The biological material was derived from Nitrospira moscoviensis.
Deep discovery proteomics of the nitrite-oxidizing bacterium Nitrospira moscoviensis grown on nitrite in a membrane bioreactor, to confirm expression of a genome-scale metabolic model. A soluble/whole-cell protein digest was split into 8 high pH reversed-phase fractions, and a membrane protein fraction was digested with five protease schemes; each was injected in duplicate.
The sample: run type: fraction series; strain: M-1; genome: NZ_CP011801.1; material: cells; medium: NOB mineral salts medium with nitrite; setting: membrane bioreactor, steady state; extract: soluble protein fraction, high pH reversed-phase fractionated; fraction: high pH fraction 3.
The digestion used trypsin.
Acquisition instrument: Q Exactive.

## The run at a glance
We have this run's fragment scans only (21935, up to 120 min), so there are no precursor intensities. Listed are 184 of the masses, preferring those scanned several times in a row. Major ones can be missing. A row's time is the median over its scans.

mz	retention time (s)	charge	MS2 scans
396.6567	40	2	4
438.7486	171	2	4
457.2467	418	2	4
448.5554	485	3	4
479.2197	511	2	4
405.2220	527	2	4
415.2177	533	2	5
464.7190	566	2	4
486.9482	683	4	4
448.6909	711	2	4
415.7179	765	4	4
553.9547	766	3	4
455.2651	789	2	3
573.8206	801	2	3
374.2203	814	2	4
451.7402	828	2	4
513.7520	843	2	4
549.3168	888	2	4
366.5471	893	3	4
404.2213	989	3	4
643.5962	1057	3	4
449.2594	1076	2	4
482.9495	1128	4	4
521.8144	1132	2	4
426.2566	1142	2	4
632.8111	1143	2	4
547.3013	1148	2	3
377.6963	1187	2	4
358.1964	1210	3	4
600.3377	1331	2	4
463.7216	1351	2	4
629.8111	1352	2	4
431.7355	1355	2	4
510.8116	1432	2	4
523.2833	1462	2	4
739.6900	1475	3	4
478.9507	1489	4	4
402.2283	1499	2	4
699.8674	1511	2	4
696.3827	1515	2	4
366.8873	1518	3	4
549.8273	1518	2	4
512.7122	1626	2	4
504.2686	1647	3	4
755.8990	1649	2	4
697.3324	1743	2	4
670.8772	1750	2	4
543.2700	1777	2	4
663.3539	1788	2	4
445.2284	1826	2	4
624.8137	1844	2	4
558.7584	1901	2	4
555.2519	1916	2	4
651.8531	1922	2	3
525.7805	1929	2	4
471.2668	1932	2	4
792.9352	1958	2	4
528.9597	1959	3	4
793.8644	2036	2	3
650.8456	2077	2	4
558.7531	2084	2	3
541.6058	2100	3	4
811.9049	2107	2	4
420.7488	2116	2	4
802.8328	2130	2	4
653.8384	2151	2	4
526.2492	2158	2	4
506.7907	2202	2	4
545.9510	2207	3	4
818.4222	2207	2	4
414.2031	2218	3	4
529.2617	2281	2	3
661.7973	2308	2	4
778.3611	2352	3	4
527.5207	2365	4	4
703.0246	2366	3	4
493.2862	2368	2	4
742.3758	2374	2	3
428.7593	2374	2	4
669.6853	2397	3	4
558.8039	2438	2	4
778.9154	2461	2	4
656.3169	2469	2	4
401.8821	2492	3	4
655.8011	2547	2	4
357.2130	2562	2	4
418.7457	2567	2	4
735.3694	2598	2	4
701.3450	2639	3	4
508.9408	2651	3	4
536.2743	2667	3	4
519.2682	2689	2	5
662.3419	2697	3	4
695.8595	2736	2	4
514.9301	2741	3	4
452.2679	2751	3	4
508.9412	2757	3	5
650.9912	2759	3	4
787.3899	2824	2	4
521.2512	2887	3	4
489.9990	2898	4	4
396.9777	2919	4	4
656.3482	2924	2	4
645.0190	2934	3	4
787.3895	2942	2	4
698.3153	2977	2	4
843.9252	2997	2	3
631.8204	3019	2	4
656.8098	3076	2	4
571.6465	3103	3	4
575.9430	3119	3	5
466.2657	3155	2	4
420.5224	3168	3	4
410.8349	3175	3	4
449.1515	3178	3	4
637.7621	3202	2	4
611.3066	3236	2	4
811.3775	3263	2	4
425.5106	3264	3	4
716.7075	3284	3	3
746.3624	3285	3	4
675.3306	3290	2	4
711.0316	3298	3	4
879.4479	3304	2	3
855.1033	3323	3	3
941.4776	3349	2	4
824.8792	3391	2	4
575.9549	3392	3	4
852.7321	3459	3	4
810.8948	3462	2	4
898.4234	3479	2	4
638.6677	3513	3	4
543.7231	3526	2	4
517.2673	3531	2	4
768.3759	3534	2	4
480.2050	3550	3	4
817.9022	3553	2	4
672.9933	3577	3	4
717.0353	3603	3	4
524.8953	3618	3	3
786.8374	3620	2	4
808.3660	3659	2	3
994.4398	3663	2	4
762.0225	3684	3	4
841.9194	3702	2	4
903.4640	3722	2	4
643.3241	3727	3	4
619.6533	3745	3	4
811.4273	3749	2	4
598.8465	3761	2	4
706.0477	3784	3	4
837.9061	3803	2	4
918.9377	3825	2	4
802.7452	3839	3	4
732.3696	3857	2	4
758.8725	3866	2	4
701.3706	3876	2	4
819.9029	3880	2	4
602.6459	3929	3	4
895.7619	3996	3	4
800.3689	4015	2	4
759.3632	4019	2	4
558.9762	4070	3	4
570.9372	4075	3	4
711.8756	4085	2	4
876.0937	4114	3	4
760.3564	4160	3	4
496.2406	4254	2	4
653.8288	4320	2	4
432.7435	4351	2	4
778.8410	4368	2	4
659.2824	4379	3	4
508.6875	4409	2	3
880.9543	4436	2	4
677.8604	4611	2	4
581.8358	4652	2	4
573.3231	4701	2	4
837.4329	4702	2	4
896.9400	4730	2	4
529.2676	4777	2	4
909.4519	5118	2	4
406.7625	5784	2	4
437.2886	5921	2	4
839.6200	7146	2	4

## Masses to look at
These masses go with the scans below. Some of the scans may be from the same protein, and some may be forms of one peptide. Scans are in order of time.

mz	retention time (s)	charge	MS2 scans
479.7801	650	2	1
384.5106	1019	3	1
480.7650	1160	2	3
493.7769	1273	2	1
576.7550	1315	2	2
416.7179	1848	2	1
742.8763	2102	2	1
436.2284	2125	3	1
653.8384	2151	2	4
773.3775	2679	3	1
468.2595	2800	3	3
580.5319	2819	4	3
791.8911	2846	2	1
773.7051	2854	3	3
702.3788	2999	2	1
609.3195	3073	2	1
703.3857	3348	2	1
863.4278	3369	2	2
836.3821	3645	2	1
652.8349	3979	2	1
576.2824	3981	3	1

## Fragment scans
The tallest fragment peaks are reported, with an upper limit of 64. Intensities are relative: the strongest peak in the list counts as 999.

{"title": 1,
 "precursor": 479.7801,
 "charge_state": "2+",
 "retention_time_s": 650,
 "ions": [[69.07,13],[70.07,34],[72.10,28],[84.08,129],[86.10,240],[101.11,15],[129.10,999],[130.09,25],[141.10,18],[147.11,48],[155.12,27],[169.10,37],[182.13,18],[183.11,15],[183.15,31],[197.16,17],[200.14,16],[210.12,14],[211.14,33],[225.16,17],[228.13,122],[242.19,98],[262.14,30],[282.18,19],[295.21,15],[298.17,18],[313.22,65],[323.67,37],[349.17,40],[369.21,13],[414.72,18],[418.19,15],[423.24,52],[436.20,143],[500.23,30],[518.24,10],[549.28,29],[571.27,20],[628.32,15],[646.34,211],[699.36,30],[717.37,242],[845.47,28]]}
Explained peaks: 70.07 = immonium P | 84.08 = immonium K-NH3 | 86.10 = immonium L/I | 101.11 = immonium K | 129.10 = y1-H2O | 130.09 = y1-NH3 | 141.10 = int AP-CO | 147.11 = y1 | 169.10 = int AP | 183.15 = int PI-CO | 200.14 = int KA | 211.14 = int PI | 225.16 = b2-NH3 | 242.19 = b2 | 262.14 = y2 | 282.18 = int API | 295.21 = b3-H2O | 298.17 = int PIS | 313.22 = b3 | 323.67 = y6^2 | 349.17 = y3 | 369.21 = int APIS | 414.72 = y8-NH3^2 | 418.19 = y4-H2O | 423.24 = y8^2 | 436.20 = y4 | 500.23 = int PISSD | 549.28 = y5 | 628.32 = y6-H2O | 646.34 = y6 | 699.36 = y7-H2O | 717.37 = y7 | 845.47 = y8
Best candidate: IKAPISSDK
ID confidence: secure

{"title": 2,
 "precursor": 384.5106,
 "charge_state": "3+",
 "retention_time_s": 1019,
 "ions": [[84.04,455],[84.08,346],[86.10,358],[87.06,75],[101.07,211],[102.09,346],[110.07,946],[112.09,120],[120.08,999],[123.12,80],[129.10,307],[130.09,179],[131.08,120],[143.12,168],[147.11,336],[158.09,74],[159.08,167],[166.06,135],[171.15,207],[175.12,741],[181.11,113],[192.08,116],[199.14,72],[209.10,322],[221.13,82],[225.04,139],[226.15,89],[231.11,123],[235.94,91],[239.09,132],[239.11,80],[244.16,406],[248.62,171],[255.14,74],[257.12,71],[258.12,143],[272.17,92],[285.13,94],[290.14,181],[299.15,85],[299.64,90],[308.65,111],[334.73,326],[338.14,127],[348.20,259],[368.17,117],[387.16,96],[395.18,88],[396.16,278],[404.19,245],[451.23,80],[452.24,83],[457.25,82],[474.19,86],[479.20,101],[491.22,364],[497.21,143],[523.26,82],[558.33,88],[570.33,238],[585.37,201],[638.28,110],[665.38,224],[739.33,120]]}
Explained peaks: 84.04 = immonium Q-NH3 | 87.06 = immonium N | 101.07 = a1 | 110.07 = immonium H | 112.09 = immonium R-NH3 | 120.08 = immonium F | 158.09 = y1-NH3 | 175.12 = y1 | 248.62 = b4-H2O^2 | 258.12 = b2-H2O | 290.14 = y2 | 387.16 = y3-NH3 | 395.18 = b3-H2O | 396.16 = b3-NH3 | 404.19 = y3 | 474.19 = y4-NH3 | 491.22 = y4 | 497.21 = b4-NH3 | 638.28 = y5 | 739.33 = y6
Best candidate: QFHTFSNDR
ID confidence: secure

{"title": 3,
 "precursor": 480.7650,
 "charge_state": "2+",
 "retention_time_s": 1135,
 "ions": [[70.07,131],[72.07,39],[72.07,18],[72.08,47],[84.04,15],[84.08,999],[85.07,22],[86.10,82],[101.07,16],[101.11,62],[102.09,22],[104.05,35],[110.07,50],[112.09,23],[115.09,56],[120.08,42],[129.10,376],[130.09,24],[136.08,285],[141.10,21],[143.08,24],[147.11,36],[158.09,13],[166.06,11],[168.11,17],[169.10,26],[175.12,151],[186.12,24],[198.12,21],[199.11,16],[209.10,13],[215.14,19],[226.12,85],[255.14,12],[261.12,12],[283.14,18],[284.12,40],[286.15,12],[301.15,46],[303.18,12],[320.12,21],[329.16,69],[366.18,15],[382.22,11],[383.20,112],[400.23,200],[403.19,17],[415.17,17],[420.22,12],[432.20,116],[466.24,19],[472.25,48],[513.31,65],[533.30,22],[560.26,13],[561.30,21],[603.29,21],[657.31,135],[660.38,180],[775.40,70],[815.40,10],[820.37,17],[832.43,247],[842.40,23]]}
Explained peaks: 70.07 = immonium P | 84.04 = immonium Q-NH3 | 84.08 = immonium K-NH3 | 86.10 = immonium L/I | 101.07 = immonium Q | 101.11 = a1 | 112.09 = immonium R-NH3 | 120.08 = immonium F | 158.09 = y1-NH3 | 168.11 = b2-H2O | 169.10 = b2-NH3 | 175.12 = y1 | 186.12 = b2 | 283.14 = b3-H2O | 284.12 = b3-NH3 | 286.15 = y2-NH3 | 301.15 = b3 | 303.18 = y2 | 320.12 = int GDF | 382.22 = y3-H2O | 383.20 = y3-NH3 | 400.23 = y3 | 472.25 = prec-NH3^2 | 513.31 = y4 | 533.30 = a5 | 561.30 = b5 | 660.38 = y5 | 775.40 = y6 | 815.40 = y7-NH3 | 832.43 = y7
Best candidate: KGDFLPQR
ID confidence: secure

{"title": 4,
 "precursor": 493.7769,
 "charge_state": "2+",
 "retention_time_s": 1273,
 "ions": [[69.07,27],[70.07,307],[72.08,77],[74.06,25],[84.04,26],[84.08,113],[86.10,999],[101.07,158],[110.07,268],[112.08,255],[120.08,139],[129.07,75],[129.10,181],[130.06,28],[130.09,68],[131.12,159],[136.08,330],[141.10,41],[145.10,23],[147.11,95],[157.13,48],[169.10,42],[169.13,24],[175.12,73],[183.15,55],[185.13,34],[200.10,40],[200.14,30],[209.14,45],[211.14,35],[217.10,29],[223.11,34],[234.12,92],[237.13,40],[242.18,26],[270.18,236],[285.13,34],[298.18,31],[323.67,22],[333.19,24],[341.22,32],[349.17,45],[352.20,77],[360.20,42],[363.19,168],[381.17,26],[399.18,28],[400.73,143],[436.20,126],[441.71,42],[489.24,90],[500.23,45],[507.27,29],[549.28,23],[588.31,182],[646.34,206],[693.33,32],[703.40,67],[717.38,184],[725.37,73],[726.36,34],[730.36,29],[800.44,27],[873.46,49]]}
Relative to scan 1, the neutral mass is about 27.99 Da heavier. Recurring here: that scan's y1, y3, y4, y5, y6, y6^2 and y7. Moved by the same mass: scan 1's b2 to 270.18, b3 to 341.22, y8 to 873.46.
Explained peaks: 70.07 = immonium P | 84.08 = immonium K-NH3 | 86.10 = immonium L/I | 129.10 = y1-H2O | 130.09 = y1-NH3 | 147.11 = y1 | 242.18 = a2 | 270.18 = b2 | 298.18 = int PIS | 323.67 = y6^2 | 341.22 = b3 | 349.17 = y3 | 436.20 = y4 | 500.23 = int PISSD | 549.28 = y5 | 646.34 = y6 | 717.38 = y7 | 873.46 = y8
Best candidate: IK(fo)APISSDK
ID confidence: probable

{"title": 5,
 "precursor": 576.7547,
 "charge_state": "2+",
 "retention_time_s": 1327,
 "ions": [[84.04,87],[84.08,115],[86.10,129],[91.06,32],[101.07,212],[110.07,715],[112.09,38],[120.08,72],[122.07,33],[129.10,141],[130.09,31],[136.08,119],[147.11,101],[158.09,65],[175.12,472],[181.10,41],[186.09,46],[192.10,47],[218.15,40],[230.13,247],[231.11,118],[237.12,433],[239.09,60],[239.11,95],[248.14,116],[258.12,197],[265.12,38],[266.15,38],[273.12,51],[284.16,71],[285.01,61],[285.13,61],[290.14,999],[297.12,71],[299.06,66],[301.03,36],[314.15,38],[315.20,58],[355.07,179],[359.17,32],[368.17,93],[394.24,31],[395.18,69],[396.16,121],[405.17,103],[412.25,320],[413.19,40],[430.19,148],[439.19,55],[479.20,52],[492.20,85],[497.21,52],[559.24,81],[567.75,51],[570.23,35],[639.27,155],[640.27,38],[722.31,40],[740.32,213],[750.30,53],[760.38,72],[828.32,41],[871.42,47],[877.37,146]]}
Relative to scan 2, this peptide measures about 0.98 Da heavier. Recurring here: that scan's y1 and y2. Shifted by that mass: scan 2's y3 to 405.17, y4 to 492.20, y5 to 639.27, y6 to 740.32.
Explained peaks: 84.04 = immonium Q-NH3 | 101.07 = a1 | 110.07 = immonium H | 112.09 = immonium R-NH3 | 120.08 = immonium F | 158.09 = y1-NH3 | 175.12 = y1 | 239.11 = int HT | 248.14 = a2 | 258.12 = b2-H2O | 273.12 = y2-NH3 | 285.13 = int FH | 290.14 = y2 | 395.18 = b3-H2O | 396.16 = b3-NH3 | 405.17 = y3 | 413.19 = b3 | 430.19 = y7-H2O^2 | 439.19 = y7^2 | 492.20 = y4 | 497.21 = b4-NH3 | 567.75 = prec-H2O^2 | 639.27 = y5 | 722.31 = y6-H2O | 740.32 = y6 | 877.37 = y7
Best candidate: QFHTFSN(deam)DR
ID confidence: secure

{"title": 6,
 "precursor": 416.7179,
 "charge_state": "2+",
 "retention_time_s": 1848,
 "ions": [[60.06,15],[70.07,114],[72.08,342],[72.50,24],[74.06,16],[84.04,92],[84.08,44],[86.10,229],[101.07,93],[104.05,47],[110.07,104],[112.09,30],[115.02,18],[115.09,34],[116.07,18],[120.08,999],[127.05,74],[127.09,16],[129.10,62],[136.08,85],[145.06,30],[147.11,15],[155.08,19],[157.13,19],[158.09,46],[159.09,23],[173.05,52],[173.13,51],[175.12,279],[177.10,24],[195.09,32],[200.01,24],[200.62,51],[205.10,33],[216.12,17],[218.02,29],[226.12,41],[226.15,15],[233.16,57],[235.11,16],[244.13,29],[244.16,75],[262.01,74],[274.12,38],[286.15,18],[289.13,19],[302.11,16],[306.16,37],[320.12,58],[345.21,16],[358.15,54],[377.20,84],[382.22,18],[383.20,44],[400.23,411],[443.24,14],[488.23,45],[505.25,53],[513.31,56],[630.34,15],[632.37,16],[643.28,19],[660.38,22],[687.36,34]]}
Compared with scan 3, the neutral mass is about 128.09 Da lighter. The peaks in common include scan 3's y1, y3, y4 and y5. Shifted by that mass: that scan's b3 to 173.05 (b2 here).
Explained peaks: 70.07 = immonium P | 84.04 = immonium Q-NH3 | 86.10 = immonium L/I | 101.07 = immonium Q | 112.09 = immonium R-NH3 | 120.08 = immonium F | 145.06 = a2 | 158.09 = y1-NH3 | 173.05 = b2 | 175.12 = y1 | 226.12 = int PQ | 302.11 = b3-H2O | 320.12 = b3 | 382.22 = y3-H2O | 383.20 = y3-NH3 | 400.23 = y3 | 513.31 = y4 | 660.38 = y5
Best candidate: GDFLPQR
ID confidence: probable

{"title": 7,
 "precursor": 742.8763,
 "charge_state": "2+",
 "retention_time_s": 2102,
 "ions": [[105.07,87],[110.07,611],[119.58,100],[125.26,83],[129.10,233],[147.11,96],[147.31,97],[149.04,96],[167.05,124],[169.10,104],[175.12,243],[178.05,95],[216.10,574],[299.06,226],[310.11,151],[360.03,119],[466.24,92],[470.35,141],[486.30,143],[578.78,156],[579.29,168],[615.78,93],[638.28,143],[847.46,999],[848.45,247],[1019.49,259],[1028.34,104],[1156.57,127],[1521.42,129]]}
Explained peaks: 110.07 = immonium H | 175.12 = y1 | 216.10 = b2 | 310.11 = int HGD | 466.24 = b4 | 486.30 = y4 | 578.78 = y10^2 | 579.29 = y10^2 13C | 638.28 = b6 | 847.46 = y7 | 1156.57 = y10
Best candidate: SQIHGDPYTPTLR
ID confidence: secure

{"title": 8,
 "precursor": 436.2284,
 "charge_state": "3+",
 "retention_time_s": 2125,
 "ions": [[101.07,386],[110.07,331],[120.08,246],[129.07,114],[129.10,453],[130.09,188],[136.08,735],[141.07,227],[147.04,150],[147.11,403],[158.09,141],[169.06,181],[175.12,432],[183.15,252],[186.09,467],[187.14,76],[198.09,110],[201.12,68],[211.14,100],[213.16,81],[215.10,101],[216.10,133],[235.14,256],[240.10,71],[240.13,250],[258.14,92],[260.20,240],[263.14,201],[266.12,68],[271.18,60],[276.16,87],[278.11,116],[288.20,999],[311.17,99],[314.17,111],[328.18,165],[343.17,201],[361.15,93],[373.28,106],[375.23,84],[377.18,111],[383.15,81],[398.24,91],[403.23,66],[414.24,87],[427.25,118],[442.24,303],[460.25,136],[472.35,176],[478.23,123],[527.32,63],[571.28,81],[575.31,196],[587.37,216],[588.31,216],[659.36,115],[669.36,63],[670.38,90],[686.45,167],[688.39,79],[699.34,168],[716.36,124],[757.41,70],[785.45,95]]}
Explained peaks: 101.07 = immonium Q | 136.08 = immonium Y | 158.09 = y1-NH3 | 175.12 = y1 | 235.14 = a2 | 263.14 = b2 | 271.18 = y2-NH3 | 288.20 = y2 | 403.23 = y3 | 442.24 = y4-H2O | 460.25 = y4 | 478.23 = b4 | 571.28 = y5-NH3 | 588.31 = y5 | 699.34 = y6-NH3 | 716.36 = y6
Best candidate: VYNTIQQGDLR
ID confidence: secure

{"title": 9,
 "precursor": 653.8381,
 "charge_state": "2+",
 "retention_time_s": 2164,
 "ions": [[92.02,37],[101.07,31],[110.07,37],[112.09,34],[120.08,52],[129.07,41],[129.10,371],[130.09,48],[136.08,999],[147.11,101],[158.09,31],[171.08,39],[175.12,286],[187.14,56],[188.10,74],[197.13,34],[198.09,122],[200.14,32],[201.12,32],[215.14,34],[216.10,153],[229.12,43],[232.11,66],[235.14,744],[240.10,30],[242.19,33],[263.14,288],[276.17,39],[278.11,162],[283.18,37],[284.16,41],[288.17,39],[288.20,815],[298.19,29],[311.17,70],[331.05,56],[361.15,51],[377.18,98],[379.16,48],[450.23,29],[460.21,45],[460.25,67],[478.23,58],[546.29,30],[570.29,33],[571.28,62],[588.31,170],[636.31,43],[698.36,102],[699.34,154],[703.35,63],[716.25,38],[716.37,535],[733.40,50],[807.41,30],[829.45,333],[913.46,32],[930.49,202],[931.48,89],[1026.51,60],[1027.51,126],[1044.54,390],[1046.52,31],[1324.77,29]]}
Same neutral mass as scan 8, in a different charge state. Recurring here: that scan's b2, b4, y1, y2, y4, y5 and y6.
Explained peaks: 101.07 = immonium Q | 112.09 = immonium R-NH3 | 136.08 = immonium Y | 158.09 = y1-NH3 | 175.12 = y1 | 187.14 = int TI-CO | 188.10 = int NT-CO | 197.13 = int TI-H2O | 198.09 = int NT-H2O | 201.12 = int DL-CO | 215.14 = int TI | 216.10 = int NT | 229.12 = int DL | 235.14 = a2 | 263.14 = b2 | 278.11 = int YN | 288.20 = y2 | 361.15 = int YNT-H2O | 377.18 = b3 | 379.16 = int YNT | 450.23 = a4 | 460.25 = y4 | 478.23 = b4 | 570.29 = y5-H2O | 571.28 = y5-NH3 | 588.31 = y5 | 698.36 = y6-H2O | 699.34 = y6-NH3 | 716.37 = y6 | 829.45 = y7 | 930.49 = y8 | 1027.51 = y9-NH3 | 1044.54 = y9
Best candidate: VYNTIQQGDLR
ID confidence: secure

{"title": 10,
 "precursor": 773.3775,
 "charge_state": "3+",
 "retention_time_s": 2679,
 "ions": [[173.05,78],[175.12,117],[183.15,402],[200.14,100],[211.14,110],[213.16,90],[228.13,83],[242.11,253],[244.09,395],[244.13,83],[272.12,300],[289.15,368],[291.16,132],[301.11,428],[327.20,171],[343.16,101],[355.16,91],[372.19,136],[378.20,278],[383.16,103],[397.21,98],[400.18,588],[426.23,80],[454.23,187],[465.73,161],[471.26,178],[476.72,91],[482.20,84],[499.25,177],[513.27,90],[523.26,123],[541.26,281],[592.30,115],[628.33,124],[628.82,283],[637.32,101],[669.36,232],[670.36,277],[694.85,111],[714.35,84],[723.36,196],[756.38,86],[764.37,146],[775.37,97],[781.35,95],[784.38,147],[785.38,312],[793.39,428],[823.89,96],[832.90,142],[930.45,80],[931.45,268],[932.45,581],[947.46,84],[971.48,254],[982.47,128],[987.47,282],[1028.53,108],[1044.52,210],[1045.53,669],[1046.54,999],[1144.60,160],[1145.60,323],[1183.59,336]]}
Explained peaks: 175.12 = y1 | 242.11 = b3 | 397.21 = int PIAD | 426.23 = b5 | 465.73 = y8^2 | 513.27 = a6 | 523.26 = y4 | 541.26 = b6 | 592.30 = y11^2 | 694.85 = b14^2 | 764.37 = y14^2 | 793.39 = y7 | 823.89 = y15-H2O^2 | 832.90 = y15^2 | 930.45 = y8 | 982.47 = y18^2 | 987.47 = y9 | 1183.59 = y11
Best candidate: SGPIADIHTNEPVGHGVNNSFR
ID confidence: secure
Likely also present: VGDQVLFDKYSGSK (2+, m/z 771.89): 272.12 = b3 | 291.16 = y3 | 378.20 = y4 | 400.18 = b4 | 669.36 = y6 | 784.38 = y7 | 931.45 = y8

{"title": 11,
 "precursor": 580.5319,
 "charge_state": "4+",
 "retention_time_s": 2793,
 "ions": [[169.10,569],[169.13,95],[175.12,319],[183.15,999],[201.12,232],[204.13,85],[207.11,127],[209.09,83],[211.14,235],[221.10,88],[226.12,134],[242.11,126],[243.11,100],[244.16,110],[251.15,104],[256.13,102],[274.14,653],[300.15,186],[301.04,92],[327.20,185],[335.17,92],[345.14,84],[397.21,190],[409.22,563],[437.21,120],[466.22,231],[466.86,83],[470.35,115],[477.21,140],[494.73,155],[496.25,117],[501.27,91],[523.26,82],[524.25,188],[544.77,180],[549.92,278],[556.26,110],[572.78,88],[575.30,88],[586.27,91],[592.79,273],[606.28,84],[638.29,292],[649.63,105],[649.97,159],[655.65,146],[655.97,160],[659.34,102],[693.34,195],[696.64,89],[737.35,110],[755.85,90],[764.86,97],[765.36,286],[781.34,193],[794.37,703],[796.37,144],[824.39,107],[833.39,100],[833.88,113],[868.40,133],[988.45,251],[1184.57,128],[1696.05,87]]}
Against scan 10, this peptide measures about 0.99 Da heavier. Shared peaks include that scan's b3 and y1. Shifted by that mass, divided by the ion's charge: that scan's y4 to 524.25, y7 to 794.37, y8^2 to 466.22, y9 to 988.45, y11 to 1184.57.
Explained peaks: 175.12 = y1 | 242.11 = b3 | 300.15 = int IAD | 345.14 = int TNE | 397.21 = int PIAD | 409.22 = y3 | 437.21 = int ADIH | 466.22 = y8^2 | 494.73 = y9^2 | 524.25 = y4 | 592.79 = y11^2 | 638.29 = y5 | 655.65 = y18^3 | 693.34 = y19^3 | 737.35 = y6 | 755.85 = y14-H2O^2 | 764.86 = y14^2 | 794.37 = y7 | 824.39 = y15-H2O^2 | 833.39 = y15^2 | 988.45 = y9 | 1184.57 = y11
Best candidate: SGPIADIHTNEPVGHGVNN(deam)SFR
ID confidence: probable
Other possibilities: SGPIADIHTNEPVGHGVN(deam)NSFR [outside chance]
The fragments leave the site open.

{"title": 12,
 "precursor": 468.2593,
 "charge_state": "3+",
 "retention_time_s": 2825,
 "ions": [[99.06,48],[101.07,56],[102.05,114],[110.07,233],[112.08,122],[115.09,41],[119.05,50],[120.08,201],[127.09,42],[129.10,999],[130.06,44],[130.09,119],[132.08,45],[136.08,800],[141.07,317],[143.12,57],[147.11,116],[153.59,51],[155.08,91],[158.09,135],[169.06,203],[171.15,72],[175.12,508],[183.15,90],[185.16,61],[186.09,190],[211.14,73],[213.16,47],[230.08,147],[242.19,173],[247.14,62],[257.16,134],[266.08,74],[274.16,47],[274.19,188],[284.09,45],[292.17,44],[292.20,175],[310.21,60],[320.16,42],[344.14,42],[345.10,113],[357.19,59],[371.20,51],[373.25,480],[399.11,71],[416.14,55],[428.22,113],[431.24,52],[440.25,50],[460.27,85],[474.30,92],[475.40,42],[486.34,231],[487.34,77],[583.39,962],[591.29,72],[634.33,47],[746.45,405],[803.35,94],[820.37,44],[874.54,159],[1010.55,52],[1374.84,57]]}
Explained peaks: 136.08 = immonium Y | 158.09 = a2 | 169.06 = b2-NH3 | 175.12 = y1 | 183.15 = int PL-CO | 185.16 = int LV-CO | 186.09 = b2 | 211.14 = int PL | 213.16 = int LV | 230.08 = int ND | 242.19 = int LK | 257.16 = y2-NH3 | 274.19 = y2 | 284.09 = b3-NH3 | 292.20 = y5^2 | 310.21 = int PLV | 320.16 = b6-H2O^2 | 344.14 = int DDL | 345.10 = int NDD | 373.25 = y3 | 399.11 = b4-NH3 | 416.14 = b4 | 486.34 = y4 | 583.39 = y5 | 746.45 = y6 | 803.35 = b7-NH3 | 874.54 = y7
Best candidate: ANDDLKYPLVVR
ID confidence: secure

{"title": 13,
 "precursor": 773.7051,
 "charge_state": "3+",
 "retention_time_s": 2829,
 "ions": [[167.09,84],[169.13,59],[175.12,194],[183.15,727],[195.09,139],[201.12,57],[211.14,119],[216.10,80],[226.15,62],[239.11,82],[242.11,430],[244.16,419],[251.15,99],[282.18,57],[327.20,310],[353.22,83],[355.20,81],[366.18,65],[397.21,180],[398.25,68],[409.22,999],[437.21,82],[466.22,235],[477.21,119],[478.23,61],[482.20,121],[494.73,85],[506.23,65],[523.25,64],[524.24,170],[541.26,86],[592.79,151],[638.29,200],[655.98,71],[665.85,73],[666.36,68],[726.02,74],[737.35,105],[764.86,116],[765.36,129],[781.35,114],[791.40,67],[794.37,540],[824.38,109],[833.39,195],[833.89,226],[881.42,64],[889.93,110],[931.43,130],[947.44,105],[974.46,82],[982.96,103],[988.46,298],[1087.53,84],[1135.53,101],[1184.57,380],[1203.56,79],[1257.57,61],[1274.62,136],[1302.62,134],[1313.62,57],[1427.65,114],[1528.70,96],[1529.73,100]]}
Same neutral mass as scan 11, at another charge. Recurring here: that scan's y7, y8^2, y9, y9^2, y11, y11^2, y14^2 and y15^2.
Explained peaks: 167.09 = int GH-CO | 175.12 = y1 | 183.15 = int PI-CO | 195.09 = int GH | 211.14 = int PI | 216.10 = int TN | 239.11 = int HT | 242.11 = b3 | 251.15 = int IH | 282.18 = int PIA | 327.20 = a4 | 355.20 = b4 | 366.18 = int DIH | 397.21 = int PIAD | 409.22 = y3 | 437.21 = int ADIH | 466.22 = y8^2 | 482.20 = int HTNE | 494.73 = y9^2 | 506.23 = y4-H2O | 523.25 = b6-H2O | 524.24 = y4 | 541.26 = b6 | 592.79 = y11^2 | 638.29 = y5 | 737.35 = y6 | 764.86 = y14^2 | 765.36 = y14^2 13C | 791.40 = b8 | 794.37 = y7 | 824.38 = y15-H2O^2 | 833.39 = y15^2 | 833.89 = y15^2 13C | 881.42 = y16-NH3^2 | 889.93 = y16^2 | 931.43 = y8 | 947.44 = y17^2 | 974.46 = y18-NH3^2 | 982.96 = y18^2 | 988.46 = y9 | 1087.53 = y10 | 1135.53 = b11 | 1184.57 = y11 | 1313.62 = y12 | 1427.65 = y13 | 1528.70 = y14
Best candidate: SGPIADIHTNEPVGHGVNN(deam)SFR
ID confidence: secure

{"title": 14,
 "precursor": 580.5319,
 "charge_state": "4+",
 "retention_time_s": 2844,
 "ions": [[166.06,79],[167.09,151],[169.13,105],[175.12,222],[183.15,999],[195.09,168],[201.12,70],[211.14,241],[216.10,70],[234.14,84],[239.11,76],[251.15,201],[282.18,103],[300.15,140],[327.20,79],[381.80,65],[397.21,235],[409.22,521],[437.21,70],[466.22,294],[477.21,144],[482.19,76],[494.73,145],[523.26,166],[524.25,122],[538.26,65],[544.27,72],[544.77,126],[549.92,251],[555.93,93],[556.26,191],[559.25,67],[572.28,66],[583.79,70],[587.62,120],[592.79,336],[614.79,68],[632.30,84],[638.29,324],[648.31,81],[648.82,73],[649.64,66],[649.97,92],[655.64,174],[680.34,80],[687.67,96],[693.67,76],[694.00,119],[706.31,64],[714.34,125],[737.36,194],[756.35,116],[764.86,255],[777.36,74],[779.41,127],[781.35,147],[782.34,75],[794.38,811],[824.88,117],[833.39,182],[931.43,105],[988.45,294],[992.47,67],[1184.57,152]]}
Same precursor as scan 11. Shared peaks include that scan's y8^2, y9, y9^2, y11, y11^2, y14^2, y15^2 and y18^3.
Explained peaks: 167.09 = int GH-CO | 175.12 = y1 | 183.15 = int PI-CO | 195.09 = int GH | 211.14 = int PI | 216.10 = int TN | 239.11 = int HT | 251.15 = int IH | 282.18 = int PIA | 300.15 = int IAD | 397.21 = int PIAD | 409.22 = y3 | 437.21 = int ADIH | 466.22 = y8^2 | 494.73 = y9^2 | 544.27 = y10^2 | 555.93 = y15^3 | 583.79 = y11-H2O^2 | 592.79 = y11^2 | 638.29 = y5 | 648.31 = y12-H2O^2 | 655.64 = y18^3 | 714.34 = y13^2 | 737.36 = y6 | 756.35 = y14-NH3^2 | 764.86 = y14^2 | 794.38 = y7 | 824.88 = y15-NH3^2 | 833.39 = y15^2 | 931.43 = y8 | 988.45 = y9 | 1184.57 = y11
Best candidate: SGPIADIHTNEPVGHGVNN(deam)SFR
ID confidence: uncertain
Other possibilities: SGPIADIHTNEPVGHGVN(deam)NSFR [uncertain]
The fragments leave the site open.

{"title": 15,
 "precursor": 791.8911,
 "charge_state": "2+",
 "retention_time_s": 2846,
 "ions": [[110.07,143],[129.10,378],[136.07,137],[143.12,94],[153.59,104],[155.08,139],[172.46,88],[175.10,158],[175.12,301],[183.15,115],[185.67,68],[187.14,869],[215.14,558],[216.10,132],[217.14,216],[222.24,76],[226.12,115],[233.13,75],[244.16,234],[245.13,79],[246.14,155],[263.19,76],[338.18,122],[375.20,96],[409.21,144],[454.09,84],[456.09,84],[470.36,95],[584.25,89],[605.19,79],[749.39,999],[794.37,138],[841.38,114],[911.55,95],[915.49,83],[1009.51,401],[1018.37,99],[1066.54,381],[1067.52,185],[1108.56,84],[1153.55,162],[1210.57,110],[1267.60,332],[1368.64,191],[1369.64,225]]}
Explained peaks: 136.07 = immonium Y | 155.08 = int GP | 175.12 = y1 | 187.14 = a2 | 215.14 = b2 | 216.10 = int TGG | 338.18 = y2 | 409.21 = y3 | 749.39 = y7 | 1009.51 = y9 | 1066.54 = y10 | 1153.55 = y11 | 1210.57 = y12 | 1267.60 = y13 | 1368.64 = y14 | 1369.64 = y14 13C
Best candidate: TLTGGSGPYPSGVAYR
ID confidence: secure

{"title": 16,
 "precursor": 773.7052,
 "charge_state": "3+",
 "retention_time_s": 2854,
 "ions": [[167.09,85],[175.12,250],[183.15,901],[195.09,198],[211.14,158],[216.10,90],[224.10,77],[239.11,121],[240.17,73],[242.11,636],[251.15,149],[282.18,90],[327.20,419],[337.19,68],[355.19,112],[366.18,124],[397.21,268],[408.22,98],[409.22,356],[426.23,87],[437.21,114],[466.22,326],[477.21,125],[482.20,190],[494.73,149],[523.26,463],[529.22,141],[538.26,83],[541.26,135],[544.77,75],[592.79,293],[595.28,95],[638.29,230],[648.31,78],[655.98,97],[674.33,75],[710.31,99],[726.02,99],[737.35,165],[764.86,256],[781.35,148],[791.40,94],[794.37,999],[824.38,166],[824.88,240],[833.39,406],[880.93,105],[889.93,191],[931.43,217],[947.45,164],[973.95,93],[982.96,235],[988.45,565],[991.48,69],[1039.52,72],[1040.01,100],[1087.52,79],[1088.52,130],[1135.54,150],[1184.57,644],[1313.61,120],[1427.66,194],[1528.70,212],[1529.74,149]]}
The same precursor as scan 13 and at about the same time. A modification may sit on another residue here, which would move the fragments between the two sites. Recurring here: that scan's y12, y13, y14, y14^2, y15^2, y16^2, y17^2 and y18^2.
Explained peaks: 167.09 = int GH-CO | 175.12 = y1 | 183.15 = int PI-CO | 195.09 = int GH | 211.14 = int PI | 216.10 = int TN | 224.10 = b3-H2O | 239.11 = int HT | 242.11 = b3 | 251.15 = int IH | 282.18 = int PIA | 327.20 = a4 | 337.19 = b4-H2O | 355.19 = b4 | 366.18 = int DIH | 397.21 = int PIAD | 408.22 = b5-H2O | 409.22 = y3 | 426.23 = b5 | 437.21 = int ADIH | 466.22 = y8^2 | 482.20 = int HTNE | 494.73 = y9^2 | 523.26 = y4 | 541.26 = b6 | 592.79 = y11^2 | 638.29 = y5 | 648.31 = y12-H2O^2 | 737.35 = y6 | 764.86 = y14^2 | 791.40 = b8 | 794.37 = y7 | 824.38 = y15-H2O^2 | 824.88 = y15-NH3^2 | 833.39 = y15^2 | 880.93 = y16-H2O^2 | 889.93 = y16^2 | 931.43 = y8 | 947.45 = y17^2 | 973.95 = y18-H2O^2 | 982.96 = y18^2 | 988.45 = y9 | 1087.52 = y10 | 1135.54 = b11 | 1184.57 = y11 | 1313.61 = y12 | 1427.66 = y13 | 1528.70 = y14
Best candidate: SGPIADIHTNEPVGHGVN(deam)NSFR
ID confidence: favoured
Other possibilities: SGPIADIHTNEPVGHGVNN(deam)SFR [outside chance]
The fragments leave the site open.

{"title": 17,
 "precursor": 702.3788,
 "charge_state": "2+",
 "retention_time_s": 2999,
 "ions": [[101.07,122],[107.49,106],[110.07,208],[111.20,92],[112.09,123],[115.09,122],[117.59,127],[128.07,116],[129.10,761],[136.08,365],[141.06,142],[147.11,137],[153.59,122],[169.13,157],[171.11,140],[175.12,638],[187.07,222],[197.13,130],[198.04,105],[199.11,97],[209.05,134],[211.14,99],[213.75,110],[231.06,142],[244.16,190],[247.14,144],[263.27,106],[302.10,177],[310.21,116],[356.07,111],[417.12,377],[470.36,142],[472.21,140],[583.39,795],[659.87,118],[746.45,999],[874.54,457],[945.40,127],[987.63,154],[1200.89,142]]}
Compared with scan 12, the neutral mass is about 0.99 Da heavier. Recurring here: scan 12's y1, y5, y6 and y7. Shifted by that mass: that scan's b2 to 187.07, b4 to 417.12.
Explained peaks: 112.09 = immonium R-NH3 | 136.08 = immonium Y | 175.12 = y1 | 187.07 = b2 | 211.14 = int PL | 231.06 = int N(deam)D | 302.10 = b3 | 310.21 = int PLV | 417.12 = b4 | 583.39 = y5 | 746.45 = y6 | 874.54 = y7 | 987.63 = y8
Best candidate: AN(deam)DDLKYPLVVR
ID confidence: secure

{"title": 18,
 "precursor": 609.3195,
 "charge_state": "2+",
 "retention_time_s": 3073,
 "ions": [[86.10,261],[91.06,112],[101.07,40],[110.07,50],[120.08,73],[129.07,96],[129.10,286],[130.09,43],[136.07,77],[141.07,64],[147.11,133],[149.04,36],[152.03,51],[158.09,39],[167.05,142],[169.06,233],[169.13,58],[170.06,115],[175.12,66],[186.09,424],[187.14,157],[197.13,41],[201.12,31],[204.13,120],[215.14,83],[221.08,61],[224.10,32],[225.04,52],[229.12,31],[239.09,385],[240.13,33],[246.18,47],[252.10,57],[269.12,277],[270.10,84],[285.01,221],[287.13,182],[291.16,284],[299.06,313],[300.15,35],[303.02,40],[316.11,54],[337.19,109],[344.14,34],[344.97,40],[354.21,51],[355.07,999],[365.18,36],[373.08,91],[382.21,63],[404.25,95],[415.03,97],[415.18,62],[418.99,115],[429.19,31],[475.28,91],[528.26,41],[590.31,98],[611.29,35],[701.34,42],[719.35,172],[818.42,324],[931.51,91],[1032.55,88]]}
Explained peaks: 86.10 = immonium L/I | 101.07 = immonium Q | 129.10 = y1-H2O | 130.09 = y1-NH3 | 147.11 = y1 | 158.09 = a2 | 169.06 = b2-NH3 | 186.09 = b2 | 187.14 = int TI-CO | 197.13 = int TI-H2O | 201.12 = int LS | 204.13 = y2 | 215.14 = int TI | 229.12 = int VE | 269.12 = b3-H2O | 270.10 = b3-NH3 | 287.13 = b3 | 291.16 = y3 | 300.15 = int DAL | 316.11 = int EDA | 344.14 = int VED | 382.21 = b4-H2O | 404.25 = y4 | 415.18 = int VEDA | 429.19 = int EDAL | 475.28 = y5 | 590.31 = y6 | 701.34 = y7-H2O | 719.35 = y7 | 818.42 = y8 | 931.51 = y9 | 1032.55 = y10
Best candidate: GQTIVEDALSGK
ID confidence: secure

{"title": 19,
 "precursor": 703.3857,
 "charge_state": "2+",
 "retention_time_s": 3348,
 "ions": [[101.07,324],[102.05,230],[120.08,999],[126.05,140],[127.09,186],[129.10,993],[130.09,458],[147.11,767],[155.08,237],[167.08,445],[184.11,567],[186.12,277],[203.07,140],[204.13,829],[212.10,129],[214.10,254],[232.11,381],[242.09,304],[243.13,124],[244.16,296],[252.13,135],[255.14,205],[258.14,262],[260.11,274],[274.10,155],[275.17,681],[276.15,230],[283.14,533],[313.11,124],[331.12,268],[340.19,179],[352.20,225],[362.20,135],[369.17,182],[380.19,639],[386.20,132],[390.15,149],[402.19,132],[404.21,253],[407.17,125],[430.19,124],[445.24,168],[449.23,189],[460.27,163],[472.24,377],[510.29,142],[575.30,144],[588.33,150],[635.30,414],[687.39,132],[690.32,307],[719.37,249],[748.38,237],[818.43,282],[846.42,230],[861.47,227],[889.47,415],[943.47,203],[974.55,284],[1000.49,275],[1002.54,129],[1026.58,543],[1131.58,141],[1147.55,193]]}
Explained peaks: 101.07 = immonium Q | 102.05 = immonium E | 129.10 = y1-H2O | 130.09 = y1-NH3 | 147.11 = y1 | 186.12 = y2-H2O | 204.13 = y2 | 252.13 = b3 | 258.14 = y3-NH3 | 275.17 = y3 | 283.14 = int PGQ | 340.19 = int PIE | 352.20 = a4 | 380.19 = b4 | 386.20 = y4-H2O | 404.21 = y4 | 510.29 = int PIEVA | 588.33 = y6 | 687.39 = y7 | 719.37 = b7 | 818.43 = b8 | 889.47 = b9 | 1002.54 = b10 | 1026.58 = y10 | 1131.58 = b11
Best candidate: PPGQPIEVALEAGK
ID confidence: secure

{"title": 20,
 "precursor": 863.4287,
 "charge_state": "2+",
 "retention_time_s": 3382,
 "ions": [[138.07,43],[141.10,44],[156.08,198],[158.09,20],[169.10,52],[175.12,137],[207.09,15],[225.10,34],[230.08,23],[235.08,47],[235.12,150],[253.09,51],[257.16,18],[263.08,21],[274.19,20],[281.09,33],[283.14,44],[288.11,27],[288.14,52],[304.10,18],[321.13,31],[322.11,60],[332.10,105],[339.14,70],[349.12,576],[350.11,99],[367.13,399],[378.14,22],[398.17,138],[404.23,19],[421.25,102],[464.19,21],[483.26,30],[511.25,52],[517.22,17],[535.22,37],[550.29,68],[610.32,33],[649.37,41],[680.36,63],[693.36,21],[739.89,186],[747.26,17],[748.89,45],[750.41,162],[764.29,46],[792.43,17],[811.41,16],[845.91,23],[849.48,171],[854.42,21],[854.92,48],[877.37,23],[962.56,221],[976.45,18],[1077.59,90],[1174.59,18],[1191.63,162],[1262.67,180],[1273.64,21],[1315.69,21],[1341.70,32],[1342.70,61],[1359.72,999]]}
Explained peaks: 141.10 = int PA-CO | 158.09 = y1-NH3 | 169.10 = int PA | 175.12 = y1 | 225.10 = int DH-CO | 230.08 = b2 | 235.12 = int HP | 253.09 = int DH | 257.16 = y2-NH3 | 274.19 = y2 | 283.14 = int PAN | 339.14 = a3 | 349.12 = b3-H2O | 350.11 = b3-NH3 | 367.13 = b3 | 398.17 = int PAND | 404.23 = y3-NH3 | 421.25 = y3 | 464.19 = b4 | 511.25 = int PANDI | 517.22 = b5-H2O | 535.22 = b5 | 550.29 = y4 | 610.32 = int PANDIV | 649.37 = y5 | 680.36 = y12^2 | 739.89 = y13-H2O^2 | 747.26 = b7-NH3 | 748.89 = y13^2 | 750.41 = y6 | 764.29 = b7 | 849.48 = y7 | 854.42 = prec-H2O^2 | 854.92 = prec-NH3^2 | 877.37 = b8 | 962.56 = y8 | 976.45 = b9 | 1077.59 = y9 | 1191.63 = y10 | 1262.67 = y11 | 1341.70 = y12-H2O | 1342.70 = y12-NH3 | 1359.72 = y12
Best candidate: NDHPANDIVTVEFVR
ID confidence: secure

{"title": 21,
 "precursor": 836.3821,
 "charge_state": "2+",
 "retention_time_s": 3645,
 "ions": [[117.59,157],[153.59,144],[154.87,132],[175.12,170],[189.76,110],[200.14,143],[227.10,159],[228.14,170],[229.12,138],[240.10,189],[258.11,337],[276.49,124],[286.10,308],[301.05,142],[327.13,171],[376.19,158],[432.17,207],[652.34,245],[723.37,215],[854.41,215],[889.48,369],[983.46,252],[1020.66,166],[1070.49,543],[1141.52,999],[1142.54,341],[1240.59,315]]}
Explained peaks: 175.12 = y1 | 200.14 = int QV-CO | 228.14 = int QV | 240.10 = int EQ-H2O | 258.11 = int EQ | 286.10 = b3-H2O | 376.19 = y3 | 432.17 = b4 | 652.34 = y5 | 723.37 = y6 | 854.41 = y7 | 983.46 = y8 | 1070.49 = y9 | 1141.52 = y10 | 1240.59 = y11
Best candidate: SSEQVASEMAYLSNR
ID confidence: secure

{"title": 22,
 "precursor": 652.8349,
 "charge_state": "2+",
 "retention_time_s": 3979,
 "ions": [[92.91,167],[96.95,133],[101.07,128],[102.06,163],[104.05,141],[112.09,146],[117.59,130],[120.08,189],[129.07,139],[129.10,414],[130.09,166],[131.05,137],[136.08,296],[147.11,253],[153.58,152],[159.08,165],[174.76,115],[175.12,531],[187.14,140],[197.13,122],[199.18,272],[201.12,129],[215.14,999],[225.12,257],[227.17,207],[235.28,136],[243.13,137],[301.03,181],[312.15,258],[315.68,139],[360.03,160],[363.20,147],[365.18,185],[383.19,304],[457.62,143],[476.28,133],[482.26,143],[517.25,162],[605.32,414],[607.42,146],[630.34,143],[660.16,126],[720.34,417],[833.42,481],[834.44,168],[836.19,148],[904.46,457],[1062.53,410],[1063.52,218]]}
Explained peaks: 102.06 = a1 | 112.09 = immonium R-NH3 | 159.08 = int SA | 175.12 = y1 | 201.12 = int LS | 215.14 = a2 | 225.12 = b2-H2O | 243.13 = b2 | 312.15 = b3-H2O | 363.20 = y3 | 383.19 = b4-H2O | 476.28 = y4 | 605.32 = y5 | 720.34 = y6 | 833.42 = y7 | 904.46 = y8 | 1062.53 = y10
Best candidate: ELSAALDELTSR
ID confidence: secure

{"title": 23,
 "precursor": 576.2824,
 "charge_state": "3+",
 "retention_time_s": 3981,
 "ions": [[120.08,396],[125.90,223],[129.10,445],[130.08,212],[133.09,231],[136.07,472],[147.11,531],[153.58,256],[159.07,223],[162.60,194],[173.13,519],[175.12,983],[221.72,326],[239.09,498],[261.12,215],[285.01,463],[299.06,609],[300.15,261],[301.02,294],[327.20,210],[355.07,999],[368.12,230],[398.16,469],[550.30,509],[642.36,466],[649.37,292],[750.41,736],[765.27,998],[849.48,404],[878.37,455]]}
Relative to scan 20, the neutral mass is about 0.98 Da heavier. Recurring here: that scan's y1, y4, y5, y6 and y7. Shifted by that mass: scan 20's b3 to 368.12, b7 to 765.27, b8 to 878.37.
Explained peaks: 120.08 = immonium F | 175.12 = y1 | 368.12 = b3 | 398.16 = int PAND | 550.30 = y4 | 649.37 = y5 | 750.41 = y6 | 765.27 = b7 | 849.48 = y7 | 878.37 = b8
Best candidate: N(deam)DHPANDIVTVEFVR
ID confidence: probable

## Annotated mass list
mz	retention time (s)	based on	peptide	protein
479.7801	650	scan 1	IKAPISSDK	Plastocyanin-like domain-containing protein (A0A0K2GHG0)
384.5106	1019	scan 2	QFHTFSNDR	Plastocyanin-like domain-containing protein (A0A0K2GHG0)
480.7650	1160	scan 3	KGDFLPQR	Plastocyanin-like domain-containing protein (A0A0K2GHG0)
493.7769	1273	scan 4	IK(fo)APISSDK	Plastocyanin-like domain-containing protein (A0A0K2GHG0)
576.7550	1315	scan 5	QFHTFSN(deam)DR	Plastocyanin-like domain-containing protein (A0A0K2GHG0)
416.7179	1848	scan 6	GDFLPQR	Plastocyanin-like domain-containing protein (A0A0K2GHG0)
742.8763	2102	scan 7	SQIHGDPYTPTLR	Plastocyanin-like domain-containing protein (A0A0K2GHG0)
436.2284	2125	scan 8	VYNTIQQGDLR	Plastocyanin-like domain-containing protein (A0A0K2GHG0)
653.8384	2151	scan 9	VYNTIQQGDLR	Plastocyanin-like domain-containing protein (A0A0K2GHG0)
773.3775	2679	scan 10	SGPIADIHTNEPVGHGVNNSFR	Plastocyanin-like domain-containing protein (A0A0K2GHG0)
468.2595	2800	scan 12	ANDDLKYPLVVR	Plastocyanin-like domain-containing protein (A0A0K2GHG0)
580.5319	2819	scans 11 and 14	SGPIADIHTNEPVGHGVNN(deam)SFR (site uncertain)	Plastocyanin-like domain-containing protein (A0A0K2GHG0)
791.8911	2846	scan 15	TLTGGSGPYPSGVAYR	Putative Radical SAM protein (A0A0K2G7C2)
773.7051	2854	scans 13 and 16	SGPIADIHTNEPVGHGVNN(deam)SFR	Plastocyanin-like domain-containing protein (A0A0K2GHG0)
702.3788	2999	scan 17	AN(deam)DDLKYPLVVR	Plastocyanin-like domain-containing protein (A0A0K2GHG0)
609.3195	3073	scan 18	GQTIVEDALSGK	Plastocyanin-like domain-containing protein (A0A0K2GHG0)
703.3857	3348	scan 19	PPGQPIEVALEAGK	Plastocyanin-like domain-containing protein (A0A0K2GHG0)
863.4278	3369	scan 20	NDHPANDIVTVEFVR	Plastocyanin-like domain-containing protein (A0A0K2GHG0)
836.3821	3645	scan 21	SSEQVASEMAYLSNR	Putative Radical SAM protein (A0A0K2G7C2)
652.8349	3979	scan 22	ELSAALDELTSR	Putative Radical SAM protein (A0A0K2G7C2)
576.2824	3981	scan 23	N(deam)DHPANDIVTVEFVR	Plastocyanin-like domain-containing protein (A0A0K2GHG0)

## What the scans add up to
- Scans 1, 2, 3, 4, 5, 6, 7, 8, 9, 10, 11, 12, 13, 14, 16, 17, 18, 19, 20 and 23: 11 peptides of Plastocyanin-like domain-containing protein (NITMOv2_3660, A0A0K2GHG0). These scans cover residues 54-65, 279-287, 356-363, 532-542, 559-567, 774-785, 918-932, 984-1005, 1027-1040 and 1092-1104 of its 1614 residues.
- Scans 15, 21 and 22: 3 peptides of Putative Radical SAM protein (NITMOv2_0038, A0A0K2G7C2). These scans cover residues 203-218, 296-310 and 586-597 of its 618 residues.